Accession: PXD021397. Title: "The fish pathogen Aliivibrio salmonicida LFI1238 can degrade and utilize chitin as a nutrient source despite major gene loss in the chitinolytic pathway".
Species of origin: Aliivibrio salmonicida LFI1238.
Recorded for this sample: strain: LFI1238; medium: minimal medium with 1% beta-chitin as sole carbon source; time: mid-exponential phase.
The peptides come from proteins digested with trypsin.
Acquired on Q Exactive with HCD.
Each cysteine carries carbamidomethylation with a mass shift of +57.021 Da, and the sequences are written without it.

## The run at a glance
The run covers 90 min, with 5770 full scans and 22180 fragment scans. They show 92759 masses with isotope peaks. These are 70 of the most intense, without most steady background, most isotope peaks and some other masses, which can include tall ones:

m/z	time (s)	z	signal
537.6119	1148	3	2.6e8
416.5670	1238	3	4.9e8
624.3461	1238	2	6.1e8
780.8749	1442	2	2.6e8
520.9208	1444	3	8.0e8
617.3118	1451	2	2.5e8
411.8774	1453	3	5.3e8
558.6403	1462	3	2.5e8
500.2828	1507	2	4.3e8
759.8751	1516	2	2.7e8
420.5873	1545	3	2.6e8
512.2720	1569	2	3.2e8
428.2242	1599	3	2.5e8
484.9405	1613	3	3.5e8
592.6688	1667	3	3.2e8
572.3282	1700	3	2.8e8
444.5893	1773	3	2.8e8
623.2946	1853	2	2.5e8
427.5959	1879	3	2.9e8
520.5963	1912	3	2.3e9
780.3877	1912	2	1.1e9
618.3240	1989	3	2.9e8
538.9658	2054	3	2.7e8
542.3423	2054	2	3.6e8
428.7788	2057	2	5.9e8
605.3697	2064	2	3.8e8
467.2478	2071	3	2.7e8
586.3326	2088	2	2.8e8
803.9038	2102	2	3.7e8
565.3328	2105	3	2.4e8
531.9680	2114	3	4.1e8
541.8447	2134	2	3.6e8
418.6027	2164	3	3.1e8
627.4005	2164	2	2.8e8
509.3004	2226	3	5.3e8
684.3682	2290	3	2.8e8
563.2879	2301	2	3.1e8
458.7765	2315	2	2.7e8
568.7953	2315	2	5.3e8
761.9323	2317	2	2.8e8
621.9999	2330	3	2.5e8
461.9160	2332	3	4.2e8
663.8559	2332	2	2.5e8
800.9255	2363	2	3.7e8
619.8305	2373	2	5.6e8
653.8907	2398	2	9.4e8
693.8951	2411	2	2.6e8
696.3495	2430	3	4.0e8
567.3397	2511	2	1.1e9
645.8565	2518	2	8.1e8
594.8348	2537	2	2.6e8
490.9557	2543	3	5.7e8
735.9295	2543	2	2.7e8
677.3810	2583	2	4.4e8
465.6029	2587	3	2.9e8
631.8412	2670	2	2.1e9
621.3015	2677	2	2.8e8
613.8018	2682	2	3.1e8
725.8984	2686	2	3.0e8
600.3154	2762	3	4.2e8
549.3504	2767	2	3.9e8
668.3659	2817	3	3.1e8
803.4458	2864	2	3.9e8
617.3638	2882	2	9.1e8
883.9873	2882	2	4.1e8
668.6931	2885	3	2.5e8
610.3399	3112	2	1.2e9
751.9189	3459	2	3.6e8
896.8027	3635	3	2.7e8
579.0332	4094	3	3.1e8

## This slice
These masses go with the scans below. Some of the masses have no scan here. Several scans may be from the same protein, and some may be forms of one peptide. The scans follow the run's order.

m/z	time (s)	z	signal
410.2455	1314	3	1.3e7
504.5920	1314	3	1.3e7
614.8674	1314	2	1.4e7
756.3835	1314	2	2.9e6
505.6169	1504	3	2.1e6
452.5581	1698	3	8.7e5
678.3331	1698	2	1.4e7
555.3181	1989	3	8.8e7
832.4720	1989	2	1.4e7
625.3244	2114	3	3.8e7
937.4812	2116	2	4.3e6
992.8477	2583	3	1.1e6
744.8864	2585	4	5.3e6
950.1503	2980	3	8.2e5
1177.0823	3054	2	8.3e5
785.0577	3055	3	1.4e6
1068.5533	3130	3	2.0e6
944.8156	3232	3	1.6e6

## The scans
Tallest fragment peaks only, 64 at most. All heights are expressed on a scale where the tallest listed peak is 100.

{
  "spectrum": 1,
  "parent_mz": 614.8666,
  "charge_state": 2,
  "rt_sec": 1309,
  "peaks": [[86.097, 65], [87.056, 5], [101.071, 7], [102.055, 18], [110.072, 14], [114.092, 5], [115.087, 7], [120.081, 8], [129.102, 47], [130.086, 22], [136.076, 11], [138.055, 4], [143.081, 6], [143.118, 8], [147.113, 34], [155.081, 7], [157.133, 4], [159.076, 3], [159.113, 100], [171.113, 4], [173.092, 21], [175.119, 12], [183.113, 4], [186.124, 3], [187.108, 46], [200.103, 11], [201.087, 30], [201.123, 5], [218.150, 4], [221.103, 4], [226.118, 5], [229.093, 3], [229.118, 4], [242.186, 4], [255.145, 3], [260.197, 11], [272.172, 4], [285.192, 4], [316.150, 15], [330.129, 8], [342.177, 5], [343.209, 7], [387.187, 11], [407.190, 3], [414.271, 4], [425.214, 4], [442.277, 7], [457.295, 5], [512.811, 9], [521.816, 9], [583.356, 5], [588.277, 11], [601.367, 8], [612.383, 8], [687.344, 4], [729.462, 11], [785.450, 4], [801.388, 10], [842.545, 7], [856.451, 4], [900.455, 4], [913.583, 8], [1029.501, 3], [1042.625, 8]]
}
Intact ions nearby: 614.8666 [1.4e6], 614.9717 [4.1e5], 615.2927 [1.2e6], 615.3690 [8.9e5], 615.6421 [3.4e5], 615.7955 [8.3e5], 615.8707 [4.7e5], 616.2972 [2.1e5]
Possible peptides:
* SVEALKNNLLK, high, 99%
Peak assignments:
ion	m/z
a2	159.113
imm(L/I)	86.097
y1-H2O	129.102
b2	187.108
y1	147.113
internal-EA	201.087
y1-NH3	130.086
internal-EA-CO	173.092
imm(E)	102.055
b3	316.150
y6	729.462
y2	260.197
b4	387.187
y9 2+	521.816
y9-H2O 2+	512.811
y8	913.583
y9	1042.625
y5	601.367
y7	842.545
internal-VE-CO	201.123
imm(N)	87.056
internal-NNL	342.177
y8 2+	457.295
y2-H2O	242.186
internal-VE	229.118
b8	856.451
internal-NN	229.093

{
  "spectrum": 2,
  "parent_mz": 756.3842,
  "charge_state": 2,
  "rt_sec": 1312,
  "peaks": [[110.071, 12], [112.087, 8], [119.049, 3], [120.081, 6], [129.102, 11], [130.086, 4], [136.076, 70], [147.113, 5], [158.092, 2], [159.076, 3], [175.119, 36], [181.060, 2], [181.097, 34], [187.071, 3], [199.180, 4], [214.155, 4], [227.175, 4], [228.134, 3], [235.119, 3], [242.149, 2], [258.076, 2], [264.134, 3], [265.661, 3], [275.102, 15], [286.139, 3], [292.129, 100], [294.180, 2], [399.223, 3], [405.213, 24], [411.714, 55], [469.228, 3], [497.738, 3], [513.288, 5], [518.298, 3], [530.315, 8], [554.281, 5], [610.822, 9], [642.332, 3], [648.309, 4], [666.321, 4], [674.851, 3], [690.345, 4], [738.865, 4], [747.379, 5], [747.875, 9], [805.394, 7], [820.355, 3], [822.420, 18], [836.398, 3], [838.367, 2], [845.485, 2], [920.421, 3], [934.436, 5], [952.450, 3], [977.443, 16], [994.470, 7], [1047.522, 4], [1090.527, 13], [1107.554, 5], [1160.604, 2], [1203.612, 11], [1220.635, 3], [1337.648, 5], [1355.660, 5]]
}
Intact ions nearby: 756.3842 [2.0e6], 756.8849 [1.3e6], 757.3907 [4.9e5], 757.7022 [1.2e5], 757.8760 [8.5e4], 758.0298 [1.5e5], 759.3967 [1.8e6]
Possible peptides:
* YQILGDYEAQRR, high, 99%
Peak assignments:
ion	m/z
b2	292.129
imm(Y)	136.076
y6 2+	411.714
y1	175.119
b3	405.213
y6	822.420
y8-NH3	977.443
b2-NH3	275.102
y9-NH3	1090.527
y10-NH3	1203.612
y10 2+	610.822
precursor-NH3 2+	747.875
imm(R-NH3)	112.087
y4	530.315
y6-NH3	805.394
y8	994.470
y9 2+	554.281
y4-NH3	513.288
b11	1337.648
precursor-H2O 2+	747.379
y9	1107.554
b6	690.345
internal-IL-CO	199.180
internal-QI-CO	214.155
internal-IL	227.175
y11 2+	674.851
y8 2+	497.738
internal-ILGD	399.223
y5-NH3	642.332
y10	1220.635
y7-NH3	920.421
b4	518.298
internal-LGD	286.139
a2	264.134
y7 2+	469.228
y1-NH3	158.092
internal-QI	242.149

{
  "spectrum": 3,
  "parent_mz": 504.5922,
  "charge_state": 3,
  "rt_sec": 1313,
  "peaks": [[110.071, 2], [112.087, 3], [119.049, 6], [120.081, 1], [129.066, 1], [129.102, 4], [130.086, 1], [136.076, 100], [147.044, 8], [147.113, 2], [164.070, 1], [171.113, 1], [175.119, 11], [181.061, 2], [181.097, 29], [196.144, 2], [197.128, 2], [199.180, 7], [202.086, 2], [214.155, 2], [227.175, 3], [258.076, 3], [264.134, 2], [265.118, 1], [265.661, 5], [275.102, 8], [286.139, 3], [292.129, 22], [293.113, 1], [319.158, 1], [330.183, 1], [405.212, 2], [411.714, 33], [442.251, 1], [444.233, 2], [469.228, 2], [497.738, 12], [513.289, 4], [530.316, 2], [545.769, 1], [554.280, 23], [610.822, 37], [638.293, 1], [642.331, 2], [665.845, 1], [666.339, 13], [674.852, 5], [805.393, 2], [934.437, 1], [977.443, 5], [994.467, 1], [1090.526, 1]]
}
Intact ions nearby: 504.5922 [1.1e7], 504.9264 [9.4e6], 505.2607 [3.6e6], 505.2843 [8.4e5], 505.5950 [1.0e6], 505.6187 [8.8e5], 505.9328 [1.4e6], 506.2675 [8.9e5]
The same neutral mass as scan 2, at another charge and at about the same time. The peaks in common include that scan's y4, y6 2+, y7 2+, y8, y8 2+, y9 2+, y10 2+ and y11 2+.
Possible peptides:
* YQILGDYEAQRR, high, 99%
Peak assignments:
ion	m/z
imm(Y)	136.076
y10 2+	610.822
y6 2+	411.714
y9 2+	554.280
b2	292.129
y11-NH3 2+	666.339
y8 2+	497.738
y1	175.119
b2-NH3	275.102
internal-IL-CO	199.180
y8-NH3	977.443
y4 2+	265.661
y11 2+	674.852
y4-NH3	513.289
imm(R-NH3)	112.087
internal-LGD	286.139
internal-IL	227.175
y5-NH3	642.331
b3	405.212
y7 2+	469.228
y6-NH3	805.393
y4	530.316
a2	264.134
y9-NH3 2+	545.769
y11-H2O 2+	665.845
y9-NH3	1090.526
internal-LG	171.113
internal-YE-CO	265.118
y3-NH3	442.251
y8	994.467
internal-YE	293.113
y5 2+	330.183

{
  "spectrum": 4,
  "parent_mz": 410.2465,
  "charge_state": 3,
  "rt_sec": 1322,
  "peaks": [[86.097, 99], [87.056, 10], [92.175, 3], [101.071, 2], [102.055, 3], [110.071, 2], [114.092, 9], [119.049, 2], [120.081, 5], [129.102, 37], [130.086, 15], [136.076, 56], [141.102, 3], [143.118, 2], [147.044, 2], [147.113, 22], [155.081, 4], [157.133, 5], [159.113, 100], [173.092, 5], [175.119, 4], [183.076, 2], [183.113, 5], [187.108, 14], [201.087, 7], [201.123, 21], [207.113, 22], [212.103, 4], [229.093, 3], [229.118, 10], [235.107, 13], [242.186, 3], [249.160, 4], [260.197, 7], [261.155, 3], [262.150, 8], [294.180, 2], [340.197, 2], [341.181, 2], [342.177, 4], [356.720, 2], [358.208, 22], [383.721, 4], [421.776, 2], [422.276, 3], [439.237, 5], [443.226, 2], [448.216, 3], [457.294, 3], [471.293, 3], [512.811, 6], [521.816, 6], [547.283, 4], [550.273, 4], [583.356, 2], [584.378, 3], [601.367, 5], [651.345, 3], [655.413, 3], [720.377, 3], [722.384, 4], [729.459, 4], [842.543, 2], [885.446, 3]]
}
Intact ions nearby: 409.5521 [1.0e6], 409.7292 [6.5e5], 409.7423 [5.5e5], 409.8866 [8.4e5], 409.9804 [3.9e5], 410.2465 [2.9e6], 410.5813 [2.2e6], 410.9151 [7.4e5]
The same neutral mass as scan 1, at another charge and at about the same time. Recurring here: scan 1's b2, y1, y2, y5, y6, y7, y8 2+ and y9 2+.
Possible peptides:
* SVEALKNNLLK, high, 99%
Peak assignments:
ion	m/z
a2	159.113
imm(L/I)	86.097
y1-H2O	129.102
y1	147.113
y1-NH3	130.086
b2	187.108
imm(N)	87.056
y2	260.197
internal-EA	201.087
y9 2+	521.816
y9-H2O 2+	512.811
y5	601.367
internal-EA-CO	173.092
y6	729.459
internal-NNL	342.177
y8 2+	457.294
imm(E)	102.055
y2-H2O	242.186
internal-NN	229.093
internal-EA-H2O	183.076
y6-NH3 2+	356.720
y7 2+	421.776
y7	842.543
Looks chimeric with: LDIYANDKFK, charge 3, m/z 409.55; its peaks: b2 229.118, y2 294.180, y3 422.276, y5 651.345, y6 722.384, y7 885.446

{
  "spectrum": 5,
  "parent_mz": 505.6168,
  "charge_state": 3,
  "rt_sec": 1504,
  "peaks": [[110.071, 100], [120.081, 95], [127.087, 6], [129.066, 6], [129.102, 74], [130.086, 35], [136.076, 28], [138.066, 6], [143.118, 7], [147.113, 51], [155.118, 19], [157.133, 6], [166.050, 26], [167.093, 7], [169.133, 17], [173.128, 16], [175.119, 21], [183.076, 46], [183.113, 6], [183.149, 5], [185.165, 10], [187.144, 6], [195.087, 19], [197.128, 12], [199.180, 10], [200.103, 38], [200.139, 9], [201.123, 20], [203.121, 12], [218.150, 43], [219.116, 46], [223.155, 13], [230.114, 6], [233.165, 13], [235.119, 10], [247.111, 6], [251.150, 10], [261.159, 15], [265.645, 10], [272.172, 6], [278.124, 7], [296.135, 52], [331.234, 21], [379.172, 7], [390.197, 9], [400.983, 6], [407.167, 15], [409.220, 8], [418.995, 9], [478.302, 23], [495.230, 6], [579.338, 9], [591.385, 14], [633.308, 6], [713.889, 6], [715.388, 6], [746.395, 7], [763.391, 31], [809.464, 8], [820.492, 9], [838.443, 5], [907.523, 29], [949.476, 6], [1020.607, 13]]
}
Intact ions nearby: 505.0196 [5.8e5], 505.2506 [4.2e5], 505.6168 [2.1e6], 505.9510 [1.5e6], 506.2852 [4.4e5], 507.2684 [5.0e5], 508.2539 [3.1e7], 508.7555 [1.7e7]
Possible peptides:
* AQTGHISTQLFLAK, high, 99%
Peak assignments:
ion	m/z
imm(H)	110.071
imm(F)	120.081
y1-H2O	129.102
internal-TGH	296.135
y1	147.113
b2-NH3	183.076
y2	218.150
b2	200.103
y1-NH3	130.086
y8	907.523
y4	478.302
y3	331.234
y2-NH3	201.123
internal-GH	195.087
internal-LF	261.159
y5	591.385
y9	1020.607
internal-HI-CO	223.155
internal-LF-CO	233.165
internal-HI	251.150
y2-H2O	200.139
y10 2+	579.338
y7	820.492
internal-TGHI	409.220
internal-TGH-H2O	278.124
internal-GH-CO	167.093
internal-QT	230.114
y13-NH3 2+	713.889
b5	495.230

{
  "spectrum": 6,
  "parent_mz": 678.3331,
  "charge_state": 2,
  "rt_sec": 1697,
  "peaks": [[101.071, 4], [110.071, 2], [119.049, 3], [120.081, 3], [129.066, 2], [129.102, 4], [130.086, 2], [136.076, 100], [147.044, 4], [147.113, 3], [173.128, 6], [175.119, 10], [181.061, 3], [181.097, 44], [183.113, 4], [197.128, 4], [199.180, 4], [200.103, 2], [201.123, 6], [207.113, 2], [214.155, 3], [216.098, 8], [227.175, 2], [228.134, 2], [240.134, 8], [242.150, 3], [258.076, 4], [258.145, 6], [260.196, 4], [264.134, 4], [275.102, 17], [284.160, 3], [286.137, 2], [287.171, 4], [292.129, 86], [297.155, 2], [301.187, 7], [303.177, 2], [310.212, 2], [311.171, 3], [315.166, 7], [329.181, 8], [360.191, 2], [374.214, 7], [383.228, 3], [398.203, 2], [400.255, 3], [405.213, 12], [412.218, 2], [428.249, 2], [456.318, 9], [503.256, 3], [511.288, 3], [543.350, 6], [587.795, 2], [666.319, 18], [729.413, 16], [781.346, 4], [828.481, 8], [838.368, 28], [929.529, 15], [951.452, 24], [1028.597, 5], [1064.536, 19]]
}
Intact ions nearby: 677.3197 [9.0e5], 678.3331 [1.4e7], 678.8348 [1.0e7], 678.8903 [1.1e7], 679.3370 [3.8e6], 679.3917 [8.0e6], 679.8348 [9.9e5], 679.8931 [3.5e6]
Relative to scan 2, the neutral mass is about 156.10 Da lighter. Shared peaks include scan 2's b2, b3 and y1. Moved by the same mass: that scan's y4 to 374.214 (y3 here), y6 to 666.319 (y5 here), y8 to 838.368 (y7 here), y9 to 951.452 (y8 here), y10 to 1064.536 (y9 here).
Possible peptides:
* YQILGDYEAQR, high, 99%
Peak assignments:
ion	m/z
imm(Y)	136.076
b2	292.129
y7	838.368
y8	951.452
y9	1064.536
y5	666.319
b2-NH3	275.102
b3	405.213
y1	175.119
y3	374.214
a2	264.134
imm(Q)	101.071
y6	781.346
internal-IL-CO	199.180
internal-QI-CO	214.155
y4	503.256
internal-QI	242.150
internal-IL	227.175
y10-H2O 2+	587.795
y2	303.177
internal-AQ	200.103
internal-LGD	286.137
Looks chimeric with: LSGAVTVGESPVLK, charge 2, m/z 678.89; its peaks: y1 147.113, b2 201.123, b3 258.145, y2 260.196, b4 329.181, b5 428.249, y4 456.318, y5 543.350, y7 729.413, y8 828.481, y9 929.529, y10 1028.597

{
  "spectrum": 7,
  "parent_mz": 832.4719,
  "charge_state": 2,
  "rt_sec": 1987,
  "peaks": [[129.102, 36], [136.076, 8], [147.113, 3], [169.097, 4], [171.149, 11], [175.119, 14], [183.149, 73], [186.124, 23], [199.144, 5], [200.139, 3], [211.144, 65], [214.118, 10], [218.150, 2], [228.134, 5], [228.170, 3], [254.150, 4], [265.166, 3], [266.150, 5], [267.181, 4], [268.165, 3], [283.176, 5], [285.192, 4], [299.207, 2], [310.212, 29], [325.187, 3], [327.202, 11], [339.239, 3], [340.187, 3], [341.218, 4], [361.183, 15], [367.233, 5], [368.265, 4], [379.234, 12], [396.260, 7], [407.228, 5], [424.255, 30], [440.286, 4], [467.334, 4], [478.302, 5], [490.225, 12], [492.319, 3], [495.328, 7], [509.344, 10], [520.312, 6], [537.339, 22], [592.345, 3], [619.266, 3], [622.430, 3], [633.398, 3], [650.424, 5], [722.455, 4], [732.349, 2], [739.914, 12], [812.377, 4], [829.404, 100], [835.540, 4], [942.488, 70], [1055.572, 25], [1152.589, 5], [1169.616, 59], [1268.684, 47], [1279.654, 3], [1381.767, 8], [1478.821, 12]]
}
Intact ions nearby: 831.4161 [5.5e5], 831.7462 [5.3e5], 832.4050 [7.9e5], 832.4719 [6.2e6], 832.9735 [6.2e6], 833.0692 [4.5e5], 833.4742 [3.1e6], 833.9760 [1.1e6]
Possible peptides:
* GKPIVNILPLEEGER, high, 99%
Peak assignments:
ion	m/z
y7	829.404
internal-PI-CO	183.149
y8	942.488
internal-PI	211.144
y10	1169.616
y11	1268.684
internal-PIVN	424.255
internal-PIV	310.212
y9	1055.572
b2	186.124
internal-PIVNI	537.339
y3	361.183
y1	175.119
b4-NH3	379.234
y13	1478.821
y4	490.225
y13 2+	739.914
internal-IVN	327.202
internal-VN	214.118
y12	1381.767
b4	396.260
b5	495.328
internal-PIVNIL	650.424
b3-NH3	266.150
b3	283.176
internal-NI	228.134
y10-NH3	1152.589
b5-NH3	478.302
y7-NH3	812.377
b2-NH3	169.097
a4	368.265
a5	467.334
b7	722.455
internal-NIL	341.218
internal-IVNI	440.286
b8	835.540
b6-NH3	592.345
internal-NI-CO	200.139
y5	619.266
internal-KPI	339.239
b3-H2O	265.166
internal-PLE	340.187
y6	732.349

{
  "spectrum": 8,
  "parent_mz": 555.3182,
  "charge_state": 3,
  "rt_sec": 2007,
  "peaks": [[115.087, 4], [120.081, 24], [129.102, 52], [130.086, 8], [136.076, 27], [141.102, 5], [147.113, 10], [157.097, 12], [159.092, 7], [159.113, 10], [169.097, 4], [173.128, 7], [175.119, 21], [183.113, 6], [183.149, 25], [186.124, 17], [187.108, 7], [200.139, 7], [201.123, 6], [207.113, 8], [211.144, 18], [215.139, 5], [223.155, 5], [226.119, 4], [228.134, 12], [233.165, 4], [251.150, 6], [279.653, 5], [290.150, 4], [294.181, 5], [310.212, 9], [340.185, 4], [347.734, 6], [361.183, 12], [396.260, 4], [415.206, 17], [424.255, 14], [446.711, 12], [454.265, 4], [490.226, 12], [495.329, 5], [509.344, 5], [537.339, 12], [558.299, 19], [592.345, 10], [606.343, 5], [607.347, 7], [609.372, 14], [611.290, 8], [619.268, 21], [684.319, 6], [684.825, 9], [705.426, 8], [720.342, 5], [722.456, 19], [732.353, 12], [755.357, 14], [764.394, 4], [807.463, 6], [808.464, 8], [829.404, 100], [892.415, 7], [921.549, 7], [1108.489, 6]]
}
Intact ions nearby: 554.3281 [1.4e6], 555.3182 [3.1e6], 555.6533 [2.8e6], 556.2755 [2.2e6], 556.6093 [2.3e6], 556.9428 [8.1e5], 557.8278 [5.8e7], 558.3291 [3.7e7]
Same neutral mass as scan 7, in a different charge state and at about the same time. Recurring here: that scan's b5, b7, y1, y3, y4, y5, y6 and y7.
Possible peptides:
* GKPIVNILPLEEGER, high, 99%
Peak assignments:
ion	m/z
y7	829.404
y1	175.119
y5	619.268
b7	722.456
y7 2+	415.206
b2	186.124
b6	609.372
internal-PIVN	424.255
y3	361.183
y4	490.226
y6	732.353
internal-PIVNI	537.339
b6-NH3	592.345
internal-PIV	310.212
b7-NH3	705.426
b5	495.329
b2-NH3	169.097
internal-PLE	340.185
b4	396.260

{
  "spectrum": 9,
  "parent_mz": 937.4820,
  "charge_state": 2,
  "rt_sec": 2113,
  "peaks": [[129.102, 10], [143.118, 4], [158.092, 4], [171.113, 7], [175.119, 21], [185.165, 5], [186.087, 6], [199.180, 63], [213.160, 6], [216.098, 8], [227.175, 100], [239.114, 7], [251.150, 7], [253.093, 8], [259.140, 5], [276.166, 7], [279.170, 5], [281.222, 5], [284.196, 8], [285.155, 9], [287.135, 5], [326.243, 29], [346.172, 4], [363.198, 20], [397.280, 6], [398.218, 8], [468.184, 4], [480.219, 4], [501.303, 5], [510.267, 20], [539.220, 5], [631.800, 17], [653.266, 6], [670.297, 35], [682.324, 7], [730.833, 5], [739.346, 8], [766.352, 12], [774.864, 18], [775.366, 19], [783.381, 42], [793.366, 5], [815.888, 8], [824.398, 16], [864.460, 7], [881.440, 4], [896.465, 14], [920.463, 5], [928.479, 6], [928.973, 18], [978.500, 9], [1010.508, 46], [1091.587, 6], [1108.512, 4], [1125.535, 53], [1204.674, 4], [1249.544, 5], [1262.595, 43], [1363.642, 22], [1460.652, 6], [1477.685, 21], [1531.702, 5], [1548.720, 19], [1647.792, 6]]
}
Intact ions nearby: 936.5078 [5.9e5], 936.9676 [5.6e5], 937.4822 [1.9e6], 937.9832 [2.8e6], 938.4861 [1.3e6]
Possible peptides:
* LLVANTHDNILCFSTR, high, 99%
Peak assignments:
ion	m/z
b2	227.175
a2	199.180
y9	1125.535
y8	1010.508
y10	1262.595
y6	783.381
y5	670.297
b3	326.243
y11	1363.642
y1	175.119
y12	1477.685
y4	510.267
y3	363.198
y13	1548.720
y13 2+ isotope	775.366
y13 2+	774.864
precursor-NH3 2+	928.973
y10 2+	631.800
y14 2+	824.398
y7	896.465
y6-NH3	766.352
internal-VAN	285.155
b9	978.500
internal-NT	216.098
internal-HD	253.093
y14-NH3 2+	815.888
y12 2+	739.346
internal-LVA	284.196
y2	276.166
y11 2+	682.324
b8	864.460
internal-VA	171.113
internal-TH	239.114
b10	1091.587
precursor-H2O 2+	928.479
y12-NH3	1460.652
b4	397.280
internal-AN	186.087
y14	1647.792
internal-LV	213.160
y5-NH3	653.266
y13-NH3	1531.702
y2-NH3	259.140
internal-ANT	287.135
internal-LV-CO	185.165
y12-NH3 2+	730.833
internal-NTHD	468.184
b11	1204.674
y9-NH3	1108.512
internal-VA-CO	143.118
y1-NH3	158.092
y3-NH3	346.172
internal-HDNI	480.219

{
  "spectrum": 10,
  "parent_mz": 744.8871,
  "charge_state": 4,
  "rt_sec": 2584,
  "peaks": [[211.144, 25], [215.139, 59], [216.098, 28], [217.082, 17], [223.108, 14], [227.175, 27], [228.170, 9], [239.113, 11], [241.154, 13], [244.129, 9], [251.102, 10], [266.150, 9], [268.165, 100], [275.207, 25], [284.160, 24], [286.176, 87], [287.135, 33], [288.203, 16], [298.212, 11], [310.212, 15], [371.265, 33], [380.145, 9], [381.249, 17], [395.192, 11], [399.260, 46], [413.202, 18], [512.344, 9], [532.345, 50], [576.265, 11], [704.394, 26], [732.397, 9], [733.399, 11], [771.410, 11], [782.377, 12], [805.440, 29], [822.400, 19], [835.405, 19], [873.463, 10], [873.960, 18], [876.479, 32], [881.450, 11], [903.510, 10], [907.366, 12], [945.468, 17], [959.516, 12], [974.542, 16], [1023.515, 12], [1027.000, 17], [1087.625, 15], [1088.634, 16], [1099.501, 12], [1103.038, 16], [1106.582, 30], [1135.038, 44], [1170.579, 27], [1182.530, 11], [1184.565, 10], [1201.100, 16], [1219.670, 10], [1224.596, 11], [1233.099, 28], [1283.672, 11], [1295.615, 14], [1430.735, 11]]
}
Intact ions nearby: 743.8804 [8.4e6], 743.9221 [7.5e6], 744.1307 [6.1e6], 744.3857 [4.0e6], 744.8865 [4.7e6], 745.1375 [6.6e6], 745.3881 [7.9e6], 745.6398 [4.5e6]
Possible peptides:
* ITAILPVSEYSEDKFIFM[Oxidation]ATGDGTVKK, high, 99%
Peak assignments:
ion	m/z
b3-H2O	268.165
b3	286.176
b2	215.139
y5	532.345
b4	399.260
y20 2+	1135.038
a4	371.265
y9	876.479
y11-CH4SO	1106.582
y8	805.440
y22 2+	1233.099
y11	1170.579
internal-IL	227.175
y7	704.394
y2	275.207
internal-LP	211.144
internal-PVS	284.160
y22 3+	822.400
internal-PVSE	413.202
y18 2+	1027.000
internal-SE	217.082
b4-H2O	381.249
y17 2+	945.468
y22-CH4SO 2+	1201.100
y20-CH4SO 2+	1103.038
internal-LPV	310.212
internal-YS-CO	223.108
y10-CH4SO	959.516
y10	1023.515
y13	1430.735
internal-PVSEY	576.265
y12	1283.672
internal-AIL	298.212
y22-NH3 2+	1224.596
y14-NH3 2+	771.410
y12-CH4SO	1219.670
y21 2+	1184.565
internal-YS	251.102
internal-SEY	380.145
internal-VK	228.170
internal-PVS-H2O	266.150
b5	512.344
internal-DK	244.129

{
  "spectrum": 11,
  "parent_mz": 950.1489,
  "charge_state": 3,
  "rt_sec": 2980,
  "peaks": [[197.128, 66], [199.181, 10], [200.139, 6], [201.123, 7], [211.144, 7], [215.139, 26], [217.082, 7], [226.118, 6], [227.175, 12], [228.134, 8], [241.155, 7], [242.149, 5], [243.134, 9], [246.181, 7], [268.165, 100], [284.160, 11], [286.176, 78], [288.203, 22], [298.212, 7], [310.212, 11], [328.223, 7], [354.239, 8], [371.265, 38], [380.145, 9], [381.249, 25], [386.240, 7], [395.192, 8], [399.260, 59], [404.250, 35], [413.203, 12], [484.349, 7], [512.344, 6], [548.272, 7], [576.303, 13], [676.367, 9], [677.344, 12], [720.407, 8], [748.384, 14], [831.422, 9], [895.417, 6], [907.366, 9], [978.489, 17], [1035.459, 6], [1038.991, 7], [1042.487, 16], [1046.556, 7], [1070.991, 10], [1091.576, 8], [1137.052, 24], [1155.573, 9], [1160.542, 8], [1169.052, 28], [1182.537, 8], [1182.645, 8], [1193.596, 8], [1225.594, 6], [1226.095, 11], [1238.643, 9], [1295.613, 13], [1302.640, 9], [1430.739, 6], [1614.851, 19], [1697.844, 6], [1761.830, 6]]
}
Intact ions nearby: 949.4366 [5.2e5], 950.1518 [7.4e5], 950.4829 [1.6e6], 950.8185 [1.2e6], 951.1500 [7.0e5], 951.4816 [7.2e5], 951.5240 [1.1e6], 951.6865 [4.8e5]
Compared with scan 10, the neutral mass is about 128.09 Da lighter. Recurring here: scan 10's b2, b3, b4 and b5. Moved by the same mass: that scan's y5 to 404.250 (y4 here), y7 to 576.303 (y6 here), y8 to 677.344 (y7 here), y9 to 748.384 (y8 here), y10 to 895.417 (y9 here).
Possible peptides:
* ITAILPVSEYSEDKFIFM[Oxidation]ATGDGTVK, high, 99%
Peak assignments:
ion	m/z
b3-H2O	268.165
b3	286.176
b2-H2O	197.128
b4	399.260
a4	371.265
y4	404.250
y21 2+	1169.052
b2	215.139
b4-H2O	381.249
y21-CH4SO 2+	1137.052
y10-CH4SO	978.489
y10	1042.487
y8	748.384
y6	576.303
internal-PVSE	413.203
internal-IL	227.175
y7	677.344
y22 2+ isotope	1226.095
internal-LPV	310.212
internal-PVS	284.160
y19 2+	1070.991
internal-IL-CO	199.181
y9-CH4SO	831.422
y12-CH4SO	1238.643
y11	1155.573
y12	1302.640
internal-SEY	380.145
y22-CH4SO 2+	1193.596
y11-CH4SO	1091.576
y21-NH3 2+	1160.542
y4-H2O	386.240
internal-SE	217.082
internal-LP	211.144
y2	246.181
y19-CH4SO 2+	1038.991
internal-TV	201.123
internal-AIL	298.212
a5	484.349
y9	895.417
y22 2+	1225.594
b5	512.344
y13	1430.739
y16-CH4SO	1697.844
y16	1761.830

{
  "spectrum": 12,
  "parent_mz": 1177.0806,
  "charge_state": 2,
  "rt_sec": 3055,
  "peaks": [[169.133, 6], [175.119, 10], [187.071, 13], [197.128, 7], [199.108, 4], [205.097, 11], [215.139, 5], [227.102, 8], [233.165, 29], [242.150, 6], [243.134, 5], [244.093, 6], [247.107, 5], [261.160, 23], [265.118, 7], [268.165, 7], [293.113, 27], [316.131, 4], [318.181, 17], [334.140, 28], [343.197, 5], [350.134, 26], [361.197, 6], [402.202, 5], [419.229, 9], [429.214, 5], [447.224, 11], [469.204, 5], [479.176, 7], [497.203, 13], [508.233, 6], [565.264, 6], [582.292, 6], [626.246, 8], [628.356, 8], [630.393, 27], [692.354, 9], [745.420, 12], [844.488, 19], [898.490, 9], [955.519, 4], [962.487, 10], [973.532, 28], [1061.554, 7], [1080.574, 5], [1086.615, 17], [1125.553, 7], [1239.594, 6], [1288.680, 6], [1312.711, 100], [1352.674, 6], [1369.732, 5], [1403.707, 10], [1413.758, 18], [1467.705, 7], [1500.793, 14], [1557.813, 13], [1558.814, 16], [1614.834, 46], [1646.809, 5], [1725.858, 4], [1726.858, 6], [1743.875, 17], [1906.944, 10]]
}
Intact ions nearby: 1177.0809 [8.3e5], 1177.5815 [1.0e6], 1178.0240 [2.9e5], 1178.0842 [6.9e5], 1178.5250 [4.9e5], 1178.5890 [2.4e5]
Possible peptides:
* IFGEYEGGSTPEIEVDRLQTL, high, 99%
Peak assignments:
ion	m/z
y11	1312.711
y15	1614.834
a2	233.165
internal-FGE	334.140
y8	973.532
internal-EY	293.113
y5	630.393
internal-GEY	350.134
b2	261.160
y7	844.488
y12	1413.758
y16	1743.875
y9	1086.615
b3	318.181
y14 isotope	1558.814
y13	1500.793
internal-FGEY	497.203
internal-GE	187.071
y14	1557.813
y6	745.420
internal-FG	205.097
b4	447.224
y17	1906.944
a4	419.229
internal-PE	227.102
internal-EY-CO	265.118
internal-GEYE	479.176
internal-EGG	244.093
internal-LQ	242.150
y16-NH3	1726.858
internal-EI	243.134
b4-H2O	429.214
y3-H2O	343.197
y2-H2O	215.139
y8-H2O	955.519
internal-TP	199.108
y16-H2O	1725.858
internal-FGE-H2O	316.131

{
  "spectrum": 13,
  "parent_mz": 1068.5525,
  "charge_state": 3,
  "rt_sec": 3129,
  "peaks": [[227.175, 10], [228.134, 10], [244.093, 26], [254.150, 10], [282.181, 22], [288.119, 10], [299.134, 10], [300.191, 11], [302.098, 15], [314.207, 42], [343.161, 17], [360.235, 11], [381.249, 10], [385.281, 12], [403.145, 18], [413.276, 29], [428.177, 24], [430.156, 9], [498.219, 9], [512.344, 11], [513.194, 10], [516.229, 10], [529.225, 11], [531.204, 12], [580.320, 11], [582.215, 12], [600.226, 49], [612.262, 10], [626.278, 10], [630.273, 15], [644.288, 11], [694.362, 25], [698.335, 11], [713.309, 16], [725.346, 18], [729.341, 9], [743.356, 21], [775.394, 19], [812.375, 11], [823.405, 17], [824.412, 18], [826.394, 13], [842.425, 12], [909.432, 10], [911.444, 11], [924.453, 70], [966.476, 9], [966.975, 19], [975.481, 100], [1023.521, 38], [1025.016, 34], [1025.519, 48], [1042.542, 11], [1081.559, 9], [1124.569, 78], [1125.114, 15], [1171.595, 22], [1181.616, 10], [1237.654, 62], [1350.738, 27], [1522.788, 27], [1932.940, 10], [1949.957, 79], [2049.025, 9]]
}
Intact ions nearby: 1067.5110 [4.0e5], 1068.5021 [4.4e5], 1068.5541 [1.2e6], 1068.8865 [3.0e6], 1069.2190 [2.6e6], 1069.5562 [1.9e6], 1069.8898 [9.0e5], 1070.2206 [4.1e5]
Possible peptides:
* LTGEDQVVSLIVPSNEGDILTVTENGYGKR, high, 99%
Peak assignments:
ion	m/z
y18 2+	975.481
y18	1949.957
y10	1124.569
y8	924.453
y11	1237.654
internal-PSNEGD	600.226
b10-NH3	1025.519
internal-SLI	314.207
y9	1023.521
y19 2+	1025.016
internal-VSLI	413.276
y12	1350.738
y14	1522.788
internal-DQ	244.093
y6	694.362
internal-PSNE	428.177
internal-VSL-H2O	282.181
b7	743.356
y18-NH3 2+	966.975
b7-H2O	725.346
b8-H2O	824.412
internal-TGED	403.145
y7	823.405
internal-DQV	343.161
internal-GED	302.098
b8	842.425
y5	580.320
y3	360.235
b10	1042.542
b6	644.288
internal-VSL	300.191
b9-H2O	911.444
internal-TGE	288.119
internal-QV	228.134
y18-NH3	1932.940
b5	516.229
y22 2+	1181.616
b3-H2O	254.150
internal-PSN	299.134
b6-H2O	626.278
internal-LI	227.175
b5-H2O	498.219
internal-GEDQ	430.156
y20 2+	1081.559
y18-H2O 2+	966.476
y19	2049.025

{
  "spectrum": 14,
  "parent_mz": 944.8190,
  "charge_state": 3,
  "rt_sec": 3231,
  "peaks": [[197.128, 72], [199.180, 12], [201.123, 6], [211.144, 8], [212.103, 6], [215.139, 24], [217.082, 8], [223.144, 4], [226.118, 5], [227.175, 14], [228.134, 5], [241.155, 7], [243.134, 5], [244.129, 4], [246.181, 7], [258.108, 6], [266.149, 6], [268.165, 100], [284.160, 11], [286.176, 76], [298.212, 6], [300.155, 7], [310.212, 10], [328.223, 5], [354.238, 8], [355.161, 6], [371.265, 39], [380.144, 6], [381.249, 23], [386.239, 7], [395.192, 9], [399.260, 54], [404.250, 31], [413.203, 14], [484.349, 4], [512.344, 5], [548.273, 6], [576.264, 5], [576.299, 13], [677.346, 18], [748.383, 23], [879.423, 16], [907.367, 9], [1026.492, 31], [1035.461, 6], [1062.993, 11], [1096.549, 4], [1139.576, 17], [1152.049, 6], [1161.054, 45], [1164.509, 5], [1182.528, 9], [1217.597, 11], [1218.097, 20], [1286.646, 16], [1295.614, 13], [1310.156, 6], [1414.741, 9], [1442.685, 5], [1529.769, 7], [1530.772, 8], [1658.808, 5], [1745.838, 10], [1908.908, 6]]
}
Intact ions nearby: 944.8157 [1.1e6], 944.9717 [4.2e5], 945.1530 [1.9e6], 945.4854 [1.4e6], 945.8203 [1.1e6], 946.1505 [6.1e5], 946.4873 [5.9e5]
Relative to scan 11, the neutral mass is about 15.99 Da lighter. The peaks in common include scan 11's b3, b4, b5, y2, y4, y6, y7 and y8. Moved by the same mass: scan 11's y9 to 879.423, y10 to 1026.492, y11 to 1139.576, y12 to 1286.646, y13 to 1414.741.
Possible peptides:
* ITAILPVSEYSEDKFIFMATGDGTVK, high, 99%
Peak assignments:
ion	m/z
b3-H2O	268.165
b3	286.176
b2-H2O	197.128
b4	399.260
y21 2+	1161.054
a4	371.265
y4	404.250
y10	1026.492
b2	215.139
b4-H2O	381.249
y8	748.383
y22 2+ isotope	1218.097
y7	677.346
y11	1139.576
y9	879.423
y12	1286.646
internal-PVSE	413.203
internal-IL	227.175
y6	576.299
internal-IL-CO	199.180
y22 2+	1217.597
y19 2+	1062.993
internal-PVS	284.160
internal-LPV	310.212
y16	1745.838
y13	1414.741
internal-LP	211.144
internal-SE	217.082
y14 isotope	1530.772
y2	246.181
y4-H2O	386.239
y14	1529.769
internal-AIL	298.212
internal-TV	201.123
y21-H2O 2+	1152.049
internal-PVS-H2O	266.149
internal-SEY	380.144
y17	1908.908
internal-PVSEY	576.264
b5	512.344
y15	1658.808
internal-DK	244.129
a5	484.349

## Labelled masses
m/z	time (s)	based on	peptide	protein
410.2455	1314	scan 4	SVEALKNNLLK	frr
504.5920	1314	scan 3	YQILGDYEAQRR	gyrA
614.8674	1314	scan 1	SVEALKNNLLK	frr
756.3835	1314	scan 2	YQILGDYEAQRR	gyrA
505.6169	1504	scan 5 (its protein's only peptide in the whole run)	AQTGHISTQLFLAK	Putative membrane protein (B6EPY4) (rests on one peptide)
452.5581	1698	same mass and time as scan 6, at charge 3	YQILGDYEAQR	gyrA
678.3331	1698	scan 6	YQILGDYEAQR	gyrA
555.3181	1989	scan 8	GKPIVNILPLEEGER	gyrA
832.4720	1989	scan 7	GKPIVNILPLEEGER	gyrA
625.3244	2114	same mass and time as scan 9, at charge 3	LLVANTHDNILCFSTR	gyrA
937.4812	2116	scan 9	LLVANTHDNILCFSTR	gyrA
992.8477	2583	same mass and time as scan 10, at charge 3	ITAILPVSEYSEDKFIFM[Oxidation]ATGDGTVKK	gyrA
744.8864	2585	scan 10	ITAILPVSEYSEDKFIFM[Oxidation]ATGDGTVKK	gyrA
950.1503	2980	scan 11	ITAILPVSEYSEDKFIFM[Oxidation]ATGDGTVK	gyrA
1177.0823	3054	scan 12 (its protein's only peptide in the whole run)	IFGEYEGGSTPEIEVDRLQTL	Exported protein (B6ES53) (rests on one peptide)
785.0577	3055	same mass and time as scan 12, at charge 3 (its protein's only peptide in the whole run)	IFGEYEGGSTPEIEVDRLQTL	Exported protein (B6ES53) (rests on one peptide)
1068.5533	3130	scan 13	LTGEDQVVSLIVPSNEGDILTVTENGYGKR	gyrA
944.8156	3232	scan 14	ITAILPVSEYSEDKFIFMATGDGTVK	gyrA

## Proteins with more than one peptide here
- Scans 2, 3, 6, 7, 8, 9, 10, 11, 13 and 14: 7 peptides of DNA gyrase subunit A (gyrA, B6EN41). These scans cover residues 556-567, 586-601, 621-662 and 731-760 of its 885 residues.